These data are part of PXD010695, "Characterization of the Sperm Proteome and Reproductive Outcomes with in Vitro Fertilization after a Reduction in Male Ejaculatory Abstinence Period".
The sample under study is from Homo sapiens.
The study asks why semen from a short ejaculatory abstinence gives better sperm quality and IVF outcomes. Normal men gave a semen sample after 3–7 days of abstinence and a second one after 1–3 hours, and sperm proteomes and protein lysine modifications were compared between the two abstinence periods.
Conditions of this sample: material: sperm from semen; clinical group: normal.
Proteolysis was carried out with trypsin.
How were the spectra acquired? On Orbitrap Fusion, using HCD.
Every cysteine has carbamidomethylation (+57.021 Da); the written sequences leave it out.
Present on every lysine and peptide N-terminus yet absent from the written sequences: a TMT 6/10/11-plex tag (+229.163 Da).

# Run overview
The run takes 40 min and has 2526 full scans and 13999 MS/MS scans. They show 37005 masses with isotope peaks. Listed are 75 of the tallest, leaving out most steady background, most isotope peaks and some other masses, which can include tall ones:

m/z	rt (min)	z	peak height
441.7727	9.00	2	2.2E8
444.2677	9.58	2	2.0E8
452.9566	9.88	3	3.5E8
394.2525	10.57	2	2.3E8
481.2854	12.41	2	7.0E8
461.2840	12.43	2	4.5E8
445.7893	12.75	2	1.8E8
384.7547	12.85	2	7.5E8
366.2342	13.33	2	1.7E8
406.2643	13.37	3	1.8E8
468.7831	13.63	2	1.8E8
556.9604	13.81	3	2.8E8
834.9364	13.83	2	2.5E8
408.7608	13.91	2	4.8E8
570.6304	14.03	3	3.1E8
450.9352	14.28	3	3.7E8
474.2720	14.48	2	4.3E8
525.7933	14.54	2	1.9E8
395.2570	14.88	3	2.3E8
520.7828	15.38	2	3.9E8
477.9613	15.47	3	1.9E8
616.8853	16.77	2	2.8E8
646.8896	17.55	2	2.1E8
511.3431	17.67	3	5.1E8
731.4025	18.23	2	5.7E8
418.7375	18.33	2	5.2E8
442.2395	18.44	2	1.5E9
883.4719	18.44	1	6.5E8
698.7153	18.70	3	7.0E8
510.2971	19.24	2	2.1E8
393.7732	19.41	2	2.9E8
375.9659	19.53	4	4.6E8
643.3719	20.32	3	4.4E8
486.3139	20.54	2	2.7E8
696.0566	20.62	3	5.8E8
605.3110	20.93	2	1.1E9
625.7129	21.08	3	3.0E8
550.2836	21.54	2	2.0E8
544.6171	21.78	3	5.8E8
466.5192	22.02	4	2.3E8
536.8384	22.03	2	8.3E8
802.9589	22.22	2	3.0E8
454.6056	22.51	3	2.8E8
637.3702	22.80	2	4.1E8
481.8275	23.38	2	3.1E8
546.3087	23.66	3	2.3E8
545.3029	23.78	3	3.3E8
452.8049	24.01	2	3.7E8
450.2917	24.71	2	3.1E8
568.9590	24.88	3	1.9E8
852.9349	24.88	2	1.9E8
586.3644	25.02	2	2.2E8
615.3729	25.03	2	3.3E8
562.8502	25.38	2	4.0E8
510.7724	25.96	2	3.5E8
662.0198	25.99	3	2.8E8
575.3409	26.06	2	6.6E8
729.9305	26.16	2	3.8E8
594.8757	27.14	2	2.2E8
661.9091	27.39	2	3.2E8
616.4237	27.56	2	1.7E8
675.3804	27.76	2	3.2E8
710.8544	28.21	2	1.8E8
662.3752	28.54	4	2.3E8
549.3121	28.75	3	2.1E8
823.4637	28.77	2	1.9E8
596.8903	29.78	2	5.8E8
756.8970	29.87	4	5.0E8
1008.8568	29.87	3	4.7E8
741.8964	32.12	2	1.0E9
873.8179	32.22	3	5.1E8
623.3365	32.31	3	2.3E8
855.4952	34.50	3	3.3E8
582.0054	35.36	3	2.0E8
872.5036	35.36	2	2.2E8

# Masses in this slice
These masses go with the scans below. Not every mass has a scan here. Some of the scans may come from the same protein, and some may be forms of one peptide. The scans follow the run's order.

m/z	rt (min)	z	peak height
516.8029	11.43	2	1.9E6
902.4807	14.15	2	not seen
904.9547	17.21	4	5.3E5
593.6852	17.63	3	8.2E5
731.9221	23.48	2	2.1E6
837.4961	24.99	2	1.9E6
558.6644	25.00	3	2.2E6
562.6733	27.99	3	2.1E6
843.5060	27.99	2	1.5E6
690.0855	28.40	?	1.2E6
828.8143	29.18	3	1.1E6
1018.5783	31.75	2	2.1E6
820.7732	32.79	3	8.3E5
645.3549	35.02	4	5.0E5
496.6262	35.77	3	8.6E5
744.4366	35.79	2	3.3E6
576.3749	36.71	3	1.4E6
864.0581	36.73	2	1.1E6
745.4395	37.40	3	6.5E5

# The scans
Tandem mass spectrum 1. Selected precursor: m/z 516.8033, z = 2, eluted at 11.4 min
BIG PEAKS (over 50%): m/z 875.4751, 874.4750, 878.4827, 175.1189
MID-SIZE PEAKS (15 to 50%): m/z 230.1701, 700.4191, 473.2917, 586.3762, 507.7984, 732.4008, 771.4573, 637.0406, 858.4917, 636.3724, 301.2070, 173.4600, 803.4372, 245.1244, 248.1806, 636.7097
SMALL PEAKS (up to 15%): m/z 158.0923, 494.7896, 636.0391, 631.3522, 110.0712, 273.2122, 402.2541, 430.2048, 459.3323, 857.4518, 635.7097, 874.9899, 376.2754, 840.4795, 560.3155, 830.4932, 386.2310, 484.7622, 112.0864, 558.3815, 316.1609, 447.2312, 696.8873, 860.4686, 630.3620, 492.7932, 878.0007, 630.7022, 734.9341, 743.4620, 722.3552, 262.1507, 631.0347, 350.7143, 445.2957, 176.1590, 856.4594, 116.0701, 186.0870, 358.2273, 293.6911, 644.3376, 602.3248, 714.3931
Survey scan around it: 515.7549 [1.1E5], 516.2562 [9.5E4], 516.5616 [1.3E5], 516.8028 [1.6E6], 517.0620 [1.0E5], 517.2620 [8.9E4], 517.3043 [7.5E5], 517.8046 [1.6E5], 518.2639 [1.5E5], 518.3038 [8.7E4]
Suggested sequence: ATAINASR, very high
Explained peaks: 112.0864 Imm-R-NH3 | 158.0923 y1-NH3 | 175.1189 y1 | 186.0870 int NA | 230.1701 tag ion | 245.1244 y2-NH3 | 262.1507 y2 | 273.2122 a1 | 301.2070 b1 | 316.1609 y3-NH3 | 402.2541 b2 | 430.2048 y4-NH3 | 445.2957 a3 | 447.2312 y4 | 473.2917 b3 | 507.7984 prec-H2O^2 | 558.3815 a4 | 560.3155 y5 | 586.3762 b4 | 631.3522 y6 | 700.4191 b5 | 714.3931 y7-H2O | 732.4008 y7 | 743.4620 a6 | 771.4573 b6 | 830.4932 a7 | 840.4795 b7-H2O | 858.4917 b7

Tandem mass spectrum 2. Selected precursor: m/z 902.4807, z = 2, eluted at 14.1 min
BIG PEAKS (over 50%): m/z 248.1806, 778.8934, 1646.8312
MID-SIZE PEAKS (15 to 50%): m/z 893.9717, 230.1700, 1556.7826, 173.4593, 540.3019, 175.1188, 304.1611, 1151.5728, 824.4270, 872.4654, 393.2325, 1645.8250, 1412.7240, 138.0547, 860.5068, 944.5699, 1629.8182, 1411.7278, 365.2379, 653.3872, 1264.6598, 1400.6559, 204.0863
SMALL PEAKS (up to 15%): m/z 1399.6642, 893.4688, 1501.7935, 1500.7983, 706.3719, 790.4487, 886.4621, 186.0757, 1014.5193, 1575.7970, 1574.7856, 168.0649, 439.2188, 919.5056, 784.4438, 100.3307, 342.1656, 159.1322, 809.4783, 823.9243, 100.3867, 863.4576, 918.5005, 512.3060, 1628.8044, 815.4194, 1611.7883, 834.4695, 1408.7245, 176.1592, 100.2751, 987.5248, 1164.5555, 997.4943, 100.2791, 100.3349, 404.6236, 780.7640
Suggested sequence: no confident match

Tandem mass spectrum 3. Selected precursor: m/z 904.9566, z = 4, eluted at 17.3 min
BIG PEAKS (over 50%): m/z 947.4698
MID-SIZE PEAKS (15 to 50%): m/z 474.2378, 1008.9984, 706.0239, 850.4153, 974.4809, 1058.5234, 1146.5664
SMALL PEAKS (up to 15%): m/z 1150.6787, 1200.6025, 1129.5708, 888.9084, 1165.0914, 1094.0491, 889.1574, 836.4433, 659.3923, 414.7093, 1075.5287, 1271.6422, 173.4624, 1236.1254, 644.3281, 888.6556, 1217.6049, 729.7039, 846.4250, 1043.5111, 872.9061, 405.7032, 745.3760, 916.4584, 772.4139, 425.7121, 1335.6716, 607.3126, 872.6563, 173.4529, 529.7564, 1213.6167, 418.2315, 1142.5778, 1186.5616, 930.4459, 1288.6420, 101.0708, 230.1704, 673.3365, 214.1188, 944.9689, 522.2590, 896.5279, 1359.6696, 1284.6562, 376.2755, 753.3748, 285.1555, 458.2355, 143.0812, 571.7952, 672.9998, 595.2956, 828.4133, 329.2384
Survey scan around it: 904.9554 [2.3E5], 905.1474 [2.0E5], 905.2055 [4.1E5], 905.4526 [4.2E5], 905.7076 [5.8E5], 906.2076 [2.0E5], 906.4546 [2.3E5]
Suggested sequence: GMPETTQPDKQCGQVAAAAAAQPPASHGPER, very high
Explained peaks: 101.0708 Imm-Q | 143.0812 int AA | 214.1188 int AAA | 230.1704 tag ion | 285.1555 int GQV | 418.2315 b2 | 425.7121 y8^2 | 458.2355 y4 | 474.2378 y9^2 | 529.7564 y10-NH3^2 | 595.2956 y5 | 644.3281 b4 | 745.3760 b5 | 772.4139 b10^2 | 828.4133 b6-H2O | 836.4433 b11^2 | 846.4250 b6 | 850.4153 y8 | 916.4584 b12^2 | 930.4459 y9-NH3 | 944.9689 b13^2 | 947.4698 y9 | 974.4809 b7 | 1008.9984 b14^2 | 1058.5234 b15^2 | 1075.5287 y10 | 1094.0491 b16^2 | 1129.5708 b17^2 | 1146.5664 y11 | 1165.0914 b18^2 | 1186.5616 b9 | 1200.6025 b19^2 | 1217.6049 y12 | 1236.1254 b20^2 | 1271.6422 b21^2 | 1288.6420 y13 | 1335.6716 b22^2 | 1359.6696 y14

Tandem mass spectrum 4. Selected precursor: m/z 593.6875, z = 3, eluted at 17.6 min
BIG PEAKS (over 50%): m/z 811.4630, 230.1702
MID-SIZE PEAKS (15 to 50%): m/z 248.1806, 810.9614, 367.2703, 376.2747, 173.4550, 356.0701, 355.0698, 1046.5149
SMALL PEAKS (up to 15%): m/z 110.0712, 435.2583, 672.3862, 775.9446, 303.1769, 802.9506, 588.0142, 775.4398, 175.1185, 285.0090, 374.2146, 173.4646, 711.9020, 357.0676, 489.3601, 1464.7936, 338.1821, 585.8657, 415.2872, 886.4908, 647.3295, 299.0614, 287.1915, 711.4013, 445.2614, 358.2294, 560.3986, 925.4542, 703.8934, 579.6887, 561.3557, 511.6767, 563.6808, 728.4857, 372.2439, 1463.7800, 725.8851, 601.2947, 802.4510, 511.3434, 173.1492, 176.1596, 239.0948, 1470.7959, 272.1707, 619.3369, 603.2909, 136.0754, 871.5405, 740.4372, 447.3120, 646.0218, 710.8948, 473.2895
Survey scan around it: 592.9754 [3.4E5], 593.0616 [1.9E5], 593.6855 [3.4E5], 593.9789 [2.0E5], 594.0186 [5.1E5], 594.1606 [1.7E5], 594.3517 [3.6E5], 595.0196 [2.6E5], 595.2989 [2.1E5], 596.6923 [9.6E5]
Suggested sequence: GASLNVCDKK, very high
Explained peaks: 230.1702 tag ion | 287.1915 b1 | 358.2294 b2 | 367.2703 y2^2 | 376.2747 y1 | 445.2614 b3 | 588.0142 prec-NH3^3 | 672.3862 b5 | 1046.5149 b8

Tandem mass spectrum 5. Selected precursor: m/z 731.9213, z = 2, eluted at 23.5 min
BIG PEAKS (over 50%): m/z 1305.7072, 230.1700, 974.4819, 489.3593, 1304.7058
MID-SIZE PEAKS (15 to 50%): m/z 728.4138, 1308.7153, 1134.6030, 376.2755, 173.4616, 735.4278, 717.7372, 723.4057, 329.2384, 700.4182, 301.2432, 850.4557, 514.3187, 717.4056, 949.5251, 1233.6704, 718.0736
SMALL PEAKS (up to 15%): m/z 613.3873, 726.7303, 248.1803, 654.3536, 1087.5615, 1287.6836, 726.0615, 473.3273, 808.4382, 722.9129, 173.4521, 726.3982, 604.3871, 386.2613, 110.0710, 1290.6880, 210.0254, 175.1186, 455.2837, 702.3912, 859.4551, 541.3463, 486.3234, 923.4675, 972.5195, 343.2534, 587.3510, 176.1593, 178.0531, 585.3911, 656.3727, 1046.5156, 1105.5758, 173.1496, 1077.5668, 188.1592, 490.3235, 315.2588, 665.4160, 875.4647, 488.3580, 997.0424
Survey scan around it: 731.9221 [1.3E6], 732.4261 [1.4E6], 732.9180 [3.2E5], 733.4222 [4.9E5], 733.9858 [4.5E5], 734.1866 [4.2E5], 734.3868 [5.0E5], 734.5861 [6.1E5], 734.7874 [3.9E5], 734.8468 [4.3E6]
Suggested sequence: VGQVDMDIK, very high
Explained peaks: 230.1700 tag ion | 301.2432 a1 | 329.2384 b1 | 376.2755 y1 | 386.2613 b2 | 486.3234 a3 | 489.3593 y2 | 514.3187 b3 | 585.3911 a4 | 604.3871 y3 | 613.3873 b4 | 700.4182 a5 | 722.9129 prec-H2O^2 | 723.4057 prec-NH3^2 | 728.4138 b5 | 735.4278 y4 | 850.4557 y5 | 859.4551 b6 | 949.5251 y6 | 974.4819 b7 | 1087.5615 b8 | 1134.6030 y8

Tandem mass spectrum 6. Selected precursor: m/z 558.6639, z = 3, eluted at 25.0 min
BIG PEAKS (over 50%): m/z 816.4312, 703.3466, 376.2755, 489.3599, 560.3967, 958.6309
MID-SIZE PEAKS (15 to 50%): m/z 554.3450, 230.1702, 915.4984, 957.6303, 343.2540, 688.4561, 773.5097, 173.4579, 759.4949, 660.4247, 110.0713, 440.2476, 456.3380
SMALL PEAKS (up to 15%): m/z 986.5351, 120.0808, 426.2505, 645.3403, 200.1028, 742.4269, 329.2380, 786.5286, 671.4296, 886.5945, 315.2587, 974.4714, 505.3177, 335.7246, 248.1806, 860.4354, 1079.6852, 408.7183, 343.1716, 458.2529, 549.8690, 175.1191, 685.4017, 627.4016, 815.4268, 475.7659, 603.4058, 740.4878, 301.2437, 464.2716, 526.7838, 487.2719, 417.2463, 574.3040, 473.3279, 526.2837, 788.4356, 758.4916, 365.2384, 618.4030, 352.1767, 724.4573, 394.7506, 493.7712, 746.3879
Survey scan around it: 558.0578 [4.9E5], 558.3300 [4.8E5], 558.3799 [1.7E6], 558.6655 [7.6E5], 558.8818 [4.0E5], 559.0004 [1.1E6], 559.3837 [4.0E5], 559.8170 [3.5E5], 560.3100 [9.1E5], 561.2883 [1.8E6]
Suggested sequence: EQSELVAQALK, very high
Explained peaks: 200.1028 int AQ | 230.1702 tag ion | 376.2755 y1 | 487.2719 b2 | 489.3599 y2 | 560.3967 y3 | 574.3040 b3 | 671.4296 y4-NH3 | 688.4561 y4 | 703.3466 b4 | 759.4949 y5 | 788.4356 a5 | 816.4312 b5 | 915.4984 b6 | 986.5351 b7

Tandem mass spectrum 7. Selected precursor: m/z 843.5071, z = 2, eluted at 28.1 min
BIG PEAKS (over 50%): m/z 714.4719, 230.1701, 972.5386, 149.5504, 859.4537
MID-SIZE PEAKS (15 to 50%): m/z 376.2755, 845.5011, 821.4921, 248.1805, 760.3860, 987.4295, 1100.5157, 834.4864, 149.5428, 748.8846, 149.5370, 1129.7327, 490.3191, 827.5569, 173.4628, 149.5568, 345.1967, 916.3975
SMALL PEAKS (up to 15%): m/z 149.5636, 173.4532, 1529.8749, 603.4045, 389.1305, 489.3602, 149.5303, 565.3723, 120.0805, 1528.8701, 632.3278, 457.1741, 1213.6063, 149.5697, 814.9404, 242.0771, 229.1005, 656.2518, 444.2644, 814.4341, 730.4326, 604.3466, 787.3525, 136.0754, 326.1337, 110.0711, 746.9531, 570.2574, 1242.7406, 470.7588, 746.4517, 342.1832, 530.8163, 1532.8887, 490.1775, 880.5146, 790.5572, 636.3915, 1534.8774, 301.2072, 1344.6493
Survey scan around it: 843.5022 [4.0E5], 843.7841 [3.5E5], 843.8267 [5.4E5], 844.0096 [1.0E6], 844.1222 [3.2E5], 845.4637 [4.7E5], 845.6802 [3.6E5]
Suggested sequence: DVGMQVIPQIK, very high
Explained peaks: 230.1701 tag ion | 345.1967 b1 | 376.2755 y1 | 444.2644 b2 | 489.3602 y2 | 632.3278 b4 | 714.4719 y4 | 760.3860 b5 | 827.5569 y5 | 859.4537 b6 | 972.5386 b7 | 1242.7406 y9

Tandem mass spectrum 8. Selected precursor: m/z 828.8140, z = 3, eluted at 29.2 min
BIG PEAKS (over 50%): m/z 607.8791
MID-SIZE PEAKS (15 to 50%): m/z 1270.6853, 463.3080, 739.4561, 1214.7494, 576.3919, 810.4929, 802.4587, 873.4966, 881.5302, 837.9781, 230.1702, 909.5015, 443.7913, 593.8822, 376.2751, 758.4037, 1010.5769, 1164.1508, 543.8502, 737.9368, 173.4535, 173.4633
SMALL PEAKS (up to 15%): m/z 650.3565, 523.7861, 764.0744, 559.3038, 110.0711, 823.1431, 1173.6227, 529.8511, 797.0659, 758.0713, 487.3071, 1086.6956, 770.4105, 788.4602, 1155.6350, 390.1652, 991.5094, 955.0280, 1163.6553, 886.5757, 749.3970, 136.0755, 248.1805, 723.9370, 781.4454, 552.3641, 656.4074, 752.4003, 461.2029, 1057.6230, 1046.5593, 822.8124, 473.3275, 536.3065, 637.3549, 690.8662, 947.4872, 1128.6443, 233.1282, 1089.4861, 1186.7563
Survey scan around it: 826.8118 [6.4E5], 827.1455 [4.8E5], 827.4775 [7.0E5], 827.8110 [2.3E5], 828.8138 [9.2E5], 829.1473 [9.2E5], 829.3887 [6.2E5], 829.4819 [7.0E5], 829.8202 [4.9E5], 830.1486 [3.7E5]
Suggested sequence: ALKDSLQPYEAAYLSK, very high
Explained peaks: 136.0755 Imm-Y | 230.1702 tag ion | 376.2751 y1 | 390.1652 int PYE | 443.7913 b4^2 | 461.2029 int PYEA | 463.3080 y2 | 487.3071 b5^2 | 543.8502 b6^2 | 576.3919 y3 | 607.8791 b7^2 | 656.4074 b8^2 | 690.8662 y10-H2O^2 | 737.9368 b9^2 | 739.4561 y4 | 802.4587 b10^2 | 810.4929 y5 | 822.8124 prec-H2O^3 | 823.1431 prec-NH3^3 | 837.9781 b11^2 | 873.4966 b12^2 | 881.5302 y6 | 886.5757 b4 | 955.0280 b13^2 | 1010.5769 y7 | 1086.6956 b6 | 1155.6350 y8-H2O | 1186.7563 a7 | 1214.7494 b7 | 1270.6853 y9

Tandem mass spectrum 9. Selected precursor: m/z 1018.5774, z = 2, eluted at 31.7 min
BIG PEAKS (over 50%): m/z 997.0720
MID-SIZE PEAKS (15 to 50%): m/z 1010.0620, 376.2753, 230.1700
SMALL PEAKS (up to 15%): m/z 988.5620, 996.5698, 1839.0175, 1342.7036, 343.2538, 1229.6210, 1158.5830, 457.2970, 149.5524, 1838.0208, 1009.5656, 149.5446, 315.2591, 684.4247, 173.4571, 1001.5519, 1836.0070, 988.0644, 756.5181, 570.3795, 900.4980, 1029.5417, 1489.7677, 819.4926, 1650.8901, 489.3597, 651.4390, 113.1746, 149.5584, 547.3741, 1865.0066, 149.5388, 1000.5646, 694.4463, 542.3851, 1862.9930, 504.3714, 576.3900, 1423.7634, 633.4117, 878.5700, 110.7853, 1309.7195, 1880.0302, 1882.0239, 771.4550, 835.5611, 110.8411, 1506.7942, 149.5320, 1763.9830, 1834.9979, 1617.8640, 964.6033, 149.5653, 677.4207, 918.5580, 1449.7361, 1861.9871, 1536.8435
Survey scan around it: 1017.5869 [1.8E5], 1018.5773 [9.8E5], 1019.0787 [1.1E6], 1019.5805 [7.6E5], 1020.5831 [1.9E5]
Suggested sequence: no confident match

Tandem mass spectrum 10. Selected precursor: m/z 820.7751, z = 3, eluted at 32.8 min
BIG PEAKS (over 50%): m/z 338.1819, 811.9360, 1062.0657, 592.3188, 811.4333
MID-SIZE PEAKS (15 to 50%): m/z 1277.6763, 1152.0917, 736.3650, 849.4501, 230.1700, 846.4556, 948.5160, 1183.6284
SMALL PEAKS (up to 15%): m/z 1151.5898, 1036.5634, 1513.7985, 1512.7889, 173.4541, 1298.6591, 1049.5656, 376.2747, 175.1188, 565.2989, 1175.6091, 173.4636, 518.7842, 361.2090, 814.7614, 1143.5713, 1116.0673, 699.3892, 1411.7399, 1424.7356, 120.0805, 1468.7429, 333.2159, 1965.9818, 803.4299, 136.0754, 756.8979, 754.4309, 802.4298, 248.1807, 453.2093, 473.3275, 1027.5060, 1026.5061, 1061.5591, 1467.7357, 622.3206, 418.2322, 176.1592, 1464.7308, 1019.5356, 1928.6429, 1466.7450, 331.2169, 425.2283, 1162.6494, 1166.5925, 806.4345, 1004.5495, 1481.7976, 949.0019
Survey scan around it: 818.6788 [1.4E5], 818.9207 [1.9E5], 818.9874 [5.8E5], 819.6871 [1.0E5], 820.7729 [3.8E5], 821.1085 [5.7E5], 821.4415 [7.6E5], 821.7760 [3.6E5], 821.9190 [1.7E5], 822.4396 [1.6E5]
Suggested sequence: MGFGNLVTLDFPKEDYR, very high
Explained peaks: 120.0805 Imm-F | 136.0754 Imm-Y | 175.1188 y1 | 230.1700 tag ion | 333.2159 a1 | 338.1819 y2 | 361.2090 b1 | 418.2322 b2 | 453.2093 y3 | 518.7842 y6^2 | 565.2989 b3 | 592.3188 y7^2 | 622.3206 b4 | 699.3892 int PKED | 736.3650 b5 | 756.8979 y10^2 | 806.4345 y11^2 | 814.7614 prec-H2O^3 | 849.4501 b6 | 948.5160 b7 | 1004.5495 b14^2 | 1019.5356 y6-NH3 | 1036.5634 y6 | 1049.5656 b8 | 1062.0657 b15^2 | 1162.6494 b9 | 1183.6284 y7 | 1277.6763 b10 | 1298.6591 y8 | 1411.7399 y9 | 1424.7356 b11 | 1512.7889 y10 | 1513.7985 y10 iso1

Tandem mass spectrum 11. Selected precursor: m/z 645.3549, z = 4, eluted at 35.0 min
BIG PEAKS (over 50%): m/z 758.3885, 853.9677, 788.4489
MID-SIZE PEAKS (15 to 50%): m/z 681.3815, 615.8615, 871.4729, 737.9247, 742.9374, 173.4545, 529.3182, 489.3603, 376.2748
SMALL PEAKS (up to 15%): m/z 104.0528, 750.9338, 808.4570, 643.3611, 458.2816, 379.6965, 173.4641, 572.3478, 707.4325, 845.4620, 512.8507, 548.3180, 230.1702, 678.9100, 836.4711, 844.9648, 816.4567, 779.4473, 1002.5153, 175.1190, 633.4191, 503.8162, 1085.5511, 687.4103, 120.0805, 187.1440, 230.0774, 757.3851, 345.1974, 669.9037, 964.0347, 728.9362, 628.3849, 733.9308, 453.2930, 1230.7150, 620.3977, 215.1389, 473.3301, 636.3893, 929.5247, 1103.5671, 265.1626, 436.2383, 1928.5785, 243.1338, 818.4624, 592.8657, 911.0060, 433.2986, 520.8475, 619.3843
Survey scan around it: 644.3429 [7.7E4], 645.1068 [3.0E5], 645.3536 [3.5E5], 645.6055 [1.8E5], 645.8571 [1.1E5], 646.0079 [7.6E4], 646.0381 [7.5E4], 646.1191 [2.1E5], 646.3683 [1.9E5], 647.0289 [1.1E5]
Suggested sequence: DLANDIMTLMSHTKPYIR isolated at M+1, very high
Explained peaks: 104.0528 Imm-M | 175.1190 y1 | 187.1440 int TL-CO | 215.1389 int TL | 230.0774 int ND | 230.1702 tag ion | 345.1974 b1 | 453.2930 y5^2 | 458.2816 b2 | 503.8162 y6^2 | 529.3182 b3 | 548.3180 y4 | 572.3478 y7^2 | 615.8615 y8^2 | 643.3611 b4 | 681.3815 y9^2 | 737.9247 y10^2 | 758.3885 b5 | 779.4473 y11-H2O^2 | 788.4489 y11^2 | 844.9648 y12-H2O^2 | 845.4620 y12-NH3^2 | 853.9677 y12^2 | 871.4729 b6 | 1002.5153 b7 | 1085.5511 b8-H2O | 1103.5671 b8 | 1230.7150 y8

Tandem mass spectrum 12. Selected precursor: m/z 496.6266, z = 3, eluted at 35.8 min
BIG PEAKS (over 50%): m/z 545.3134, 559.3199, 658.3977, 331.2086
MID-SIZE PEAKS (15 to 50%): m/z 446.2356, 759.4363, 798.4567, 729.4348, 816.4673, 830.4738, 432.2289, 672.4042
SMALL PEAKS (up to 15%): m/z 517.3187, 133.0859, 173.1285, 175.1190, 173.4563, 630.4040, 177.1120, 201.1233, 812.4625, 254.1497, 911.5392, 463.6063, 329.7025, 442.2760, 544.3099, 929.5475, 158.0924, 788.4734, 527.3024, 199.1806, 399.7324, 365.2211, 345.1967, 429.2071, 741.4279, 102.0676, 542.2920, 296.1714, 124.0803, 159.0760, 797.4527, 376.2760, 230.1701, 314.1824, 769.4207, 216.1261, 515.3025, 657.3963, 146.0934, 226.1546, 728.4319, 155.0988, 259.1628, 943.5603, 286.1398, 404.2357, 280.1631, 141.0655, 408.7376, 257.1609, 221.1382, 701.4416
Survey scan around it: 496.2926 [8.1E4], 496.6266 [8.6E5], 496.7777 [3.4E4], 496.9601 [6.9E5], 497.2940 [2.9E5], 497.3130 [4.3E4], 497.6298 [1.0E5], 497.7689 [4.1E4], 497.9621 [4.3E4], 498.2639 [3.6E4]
Suggested sequence: DSLLASLLDGVR, very high
Explained peaks: 141.0655 int AS-H2O | 158.0924 y1-NH3 | 159.0760 int AS | 173.1285 int SL-CO | 175.1190 y1 | 201.1233 int SL | 230.1701 tag ion | 257.1609 y2-NH3 | 280.1631 y5^2 | 286.1398 int LDG | 314.1824 y3-NH3 | 331.2086 y3 | 345.1967 b1 | 404.2357 a2 | 429.2071 y4-NH3 | 432.2289 b2 | 446.2356 y4 | 517.3187 a3 | 527.3024 b3-H2O | 542.2920 y5-NH3 | 545.3134 b3 | 559.3199 y5 | 630.4040 a4 | 658.3977 b4 | 672.4042 y6 | 701.4416 a5 | 729.4348 b5 | 741.4279 y7-H2O | 759.4363 y7 | 788.4734 a6 | 798.4567 b6-H2O | 812.4625 y8-H2O | 816.4673 b6 | 830.4738 y8 | 911.5392 b7-H2O | 929.5475 b7 | 943.5603 y9

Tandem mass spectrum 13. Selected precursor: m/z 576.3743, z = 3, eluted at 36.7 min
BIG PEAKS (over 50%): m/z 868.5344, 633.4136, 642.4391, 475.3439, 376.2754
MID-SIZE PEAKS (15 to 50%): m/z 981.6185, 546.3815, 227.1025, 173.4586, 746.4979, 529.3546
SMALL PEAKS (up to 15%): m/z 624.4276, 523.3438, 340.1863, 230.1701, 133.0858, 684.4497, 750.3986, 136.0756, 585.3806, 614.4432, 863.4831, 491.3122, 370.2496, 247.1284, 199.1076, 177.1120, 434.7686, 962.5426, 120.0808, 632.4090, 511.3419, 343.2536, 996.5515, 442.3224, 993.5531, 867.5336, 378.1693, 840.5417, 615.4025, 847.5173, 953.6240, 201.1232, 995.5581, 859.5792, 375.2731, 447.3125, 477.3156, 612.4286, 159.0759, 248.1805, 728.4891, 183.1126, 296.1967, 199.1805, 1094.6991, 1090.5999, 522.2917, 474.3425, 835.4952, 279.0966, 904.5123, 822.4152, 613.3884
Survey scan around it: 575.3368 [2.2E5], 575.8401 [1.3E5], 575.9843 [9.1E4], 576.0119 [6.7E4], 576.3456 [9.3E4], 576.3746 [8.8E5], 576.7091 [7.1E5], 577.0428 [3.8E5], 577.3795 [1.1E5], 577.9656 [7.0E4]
Suggested sequence: LVSIPELLSAVK, very high
Explained peaks: 159.0759 int SA | 183.1126 int SI-H2O | 199.1076 int PE-CO | 201.1232 int SI | 227.1025 int PE | 230.1701 tag ion | 340.1863 int IPE | 343.2536 b1 | 376.2754 y1 | 442.3224 b2 | 475.3439 y2 | 511.3419 b3-H2O | 529.3546 b3 | 546.3815 y3 | 614.4432 a4 | 615.4025 y4-H2O | 624.4276 b4-H2O | 633.4136 y4 | 642.4391 b4 | 728.4891 y5-H2O | 746.4979 y5 | 840.5417 a6 | 859.5792 y6 | 868.5344 b6 | 953.6240 a7 | 981.6185 b7 | 1094.6991 b8
Likely interfering peptide: LLEVYDQLFK (3+), giving 523.3438 y2 | 585.3806 b3 | 684.4497 b4 | 847.5173 b5 | 962.5426 b6 | 1090.5999 b7

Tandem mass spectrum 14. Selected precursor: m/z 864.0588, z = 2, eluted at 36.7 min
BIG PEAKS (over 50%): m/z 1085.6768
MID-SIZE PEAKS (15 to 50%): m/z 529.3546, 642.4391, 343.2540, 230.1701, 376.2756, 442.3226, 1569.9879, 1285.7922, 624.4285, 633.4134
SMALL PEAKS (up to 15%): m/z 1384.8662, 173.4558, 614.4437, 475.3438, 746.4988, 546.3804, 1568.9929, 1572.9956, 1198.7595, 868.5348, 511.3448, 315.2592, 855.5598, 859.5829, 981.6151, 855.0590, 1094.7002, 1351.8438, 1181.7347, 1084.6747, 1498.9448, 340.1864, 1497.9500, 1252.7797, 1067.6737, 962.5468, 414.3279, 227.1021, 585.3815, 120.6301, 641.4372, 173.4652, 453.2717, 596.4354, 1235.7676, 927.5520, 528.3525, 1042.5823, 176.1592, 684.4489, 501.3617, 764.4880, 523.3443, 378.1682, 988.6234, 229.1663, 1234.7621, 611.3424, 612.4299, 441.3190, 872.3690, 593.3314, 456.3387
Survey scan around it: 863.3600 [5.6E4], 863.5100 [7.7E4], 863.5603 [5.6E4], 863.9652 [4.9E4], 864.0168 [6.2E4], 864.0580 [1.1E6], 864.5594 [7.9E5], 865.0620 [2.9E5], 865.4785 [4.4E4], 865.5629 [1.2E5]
The same neutral mass as scan 13, at another charge and at about the same time. Recurring here: that scan's b7, b8, y1, y2, y3, y4, y5 and y6.
Suggested sequence: LVSIPELLSAVK, very high
Explained peaks: 227.1021 int PE | 230.1701 tag ion | 315.2592 a1 | 340.1864 int IPE | 343.2540 b1 | 376.2756 y1 | 414.3279 a2 | 442.3226 b2 | 453.2717 int IPEL | 475.3438 y2 | 501.3617 a3 | 511.3448 b3-H2O | 529.3546 b3 | 546.3804 y3 | 611.3424 int PELLSA | 614.4437 a4 | 624.4285 b4-H2O | 633.4134 y4 | 642.4391 b4 | 746.4988 y5 | 855.0590 prec-H2O^2 | 855.5598 prec-H2O^2 iso1 | 859.5829 y6 | 868.5348 b6 | 981.6151 b7 | 988.6234 y7 | 1067.6737 y8-H2O | 1085.6768 y8 | 1094.7002 b8 | 1181.7347 b9 | 1198.7595 y9 | 1234.7621 b10-H2O | 1235.7676 b10-H2O iso1 | 1252.7797 b10 | 1285.7922 y10 | 1351.8438 b11 | 1384.8662 y11
Likely interfering peptide: LLEVYDQLFK (2+), giving 456.3387 b2 | 523.3443 y2 | 585.3815 b3 | 684.4489 b4 | 764.4880 y4 | 1042.5823 y6

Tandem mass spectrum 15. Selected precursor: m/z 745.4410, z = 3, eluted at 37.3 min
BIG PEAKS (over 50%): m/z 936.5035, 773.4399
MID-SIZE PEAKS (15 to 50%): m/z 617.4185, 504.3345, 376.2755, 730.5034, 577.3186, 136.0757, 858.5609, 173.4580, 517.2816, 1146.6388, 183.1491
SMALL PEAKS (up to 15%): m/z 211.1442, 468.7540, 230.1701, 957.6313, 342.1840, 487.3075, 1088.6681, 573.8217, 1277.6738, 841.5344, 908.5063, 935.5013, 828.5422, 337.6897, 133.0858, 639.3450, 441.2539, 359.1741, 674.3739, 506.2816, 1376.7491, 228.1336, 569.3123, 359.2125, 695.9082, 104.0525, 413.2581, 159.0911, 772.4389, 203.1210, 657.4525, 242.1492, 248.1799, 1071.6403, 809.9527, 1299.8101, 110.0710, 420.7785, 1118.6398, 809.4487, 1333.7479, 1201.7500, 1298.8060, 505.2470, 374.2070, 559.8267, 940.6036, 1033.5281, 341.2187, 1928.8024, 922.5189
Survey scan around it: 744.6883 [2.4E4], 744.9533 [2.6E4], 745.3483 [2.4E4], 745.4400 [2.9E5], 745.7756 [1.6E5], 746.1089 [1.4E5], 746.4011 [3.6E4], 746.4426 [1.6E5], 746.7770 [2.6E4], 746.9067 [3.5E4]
Suggested sequence: EFAPVYPIMVQLLQK, very high
Explained peaks: 104.0525 Imm-M | 136.0757 Imm-Y | 183.1491 int PI-CO | 211.1442 int PI | 228.1336 int VQ | 230.1701 tag ion | 242.1492 int QL | 341.2187 int VQL | 342.1840 int PIM | 359.1741 int MVQ | 359.2125 b1 | 374.2070 int YPI | 376.2755 y1 | 441.2539 int PIMV | 487.3075 y2-NH3 | 504.3345 y2 | 505.2470 int YPIM | 506.2816 b2 | 569.3123 int PIMVQ | 577.3186 b3 | 617.4185 y3 | 674.3739 b4 | 730.5034 y4 | 773.4399 b5 | 841.5344 y5-NH3 | 858.5609 y5 | 908.5063 a6 | 936.5035 b6 | 940.6036 y6-NH3 | 957.6313 y6 | 1071.6403 y7-NH3 | 1088.6681 y7 | 1118.6398 a8 | 1146.6388 b8 | 1201.7500 y8 | 1277.6738 b9 | 1298.8060 y9 | 1299.8101 y9 iso1 | 1376.7491 b10

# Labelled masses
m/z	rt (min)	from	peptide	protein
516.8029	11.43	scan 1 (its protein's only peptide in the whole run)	ATAINASR	RALGAPA1 (rests on one peptide)
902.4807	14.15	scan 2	unlabelled	-
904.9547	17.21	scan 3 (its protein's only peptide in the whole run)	GMPETTQPDKQCGQVAAAAAAQPPASHGPER	BAG3 (rests on one peptide)
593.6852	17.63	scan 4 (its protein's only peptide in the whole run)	GASLNVCDKK	ANKRD52 (rests on one peptide)
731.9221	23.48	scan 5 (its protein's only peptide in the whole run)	VGQVDMDIK	KIF1C (rests on one peptide)
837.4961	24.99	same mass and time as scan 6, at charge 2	EQSELVAQALK	DNAJC13
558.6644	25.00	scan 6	EQSELVAQALK	DNAJC13
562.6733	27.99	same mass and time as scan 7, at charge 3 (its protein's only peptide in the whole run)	DVGMQVIPQIK	DNAI3 (rests on one peptide)
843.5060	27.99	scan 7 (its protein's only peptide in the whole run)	DVGMQVIPQIK	DNAI3 (rests on one peptide)
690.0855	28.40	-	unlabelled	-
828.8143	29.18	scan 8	ALKDSLQPYEAAYLSK	COG5
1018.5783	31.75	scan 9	unlabelled	-
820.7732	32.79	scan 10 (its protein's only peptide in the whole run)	MGFGNLVTLDFPKEDYR	TAOK3 (rests on one peptide)
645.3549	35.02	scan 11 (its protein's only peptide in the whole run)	DLANDIMTLMSHTKPYIR isolated at M+1	AP3D1 (rests on one peptide)
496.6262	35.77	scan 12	DSLLASLLDGVR	DNAJC13
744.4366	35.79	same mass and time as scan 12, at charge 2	DSLLASLLDGVR	DNAJC13
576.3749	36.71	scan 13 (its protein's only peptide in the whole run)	LVSIPELLSAVK	USP24 (rests on one peptide)
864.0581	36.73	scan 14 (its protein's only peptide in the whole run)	LVSIPELLSAVK	USP24 (rests on one peptide)
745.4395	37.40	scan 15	EFAPVYPIMVQLLQK	COG5

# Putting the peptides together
- Scans 6 and 12: 2 peptides of DnaJ homolog subfamily C member 13 (DNAJC13, O75165). These scans cover residues 312-323 and 2120-2130 of its 2243 residues.
- Scans 8 and 15: 2 peptides of Conserved oligomeric Golgi complex subunit 5 (COG5, Q9UP83). These scans cover residues 473-488 and 840-854 of its 860 residues.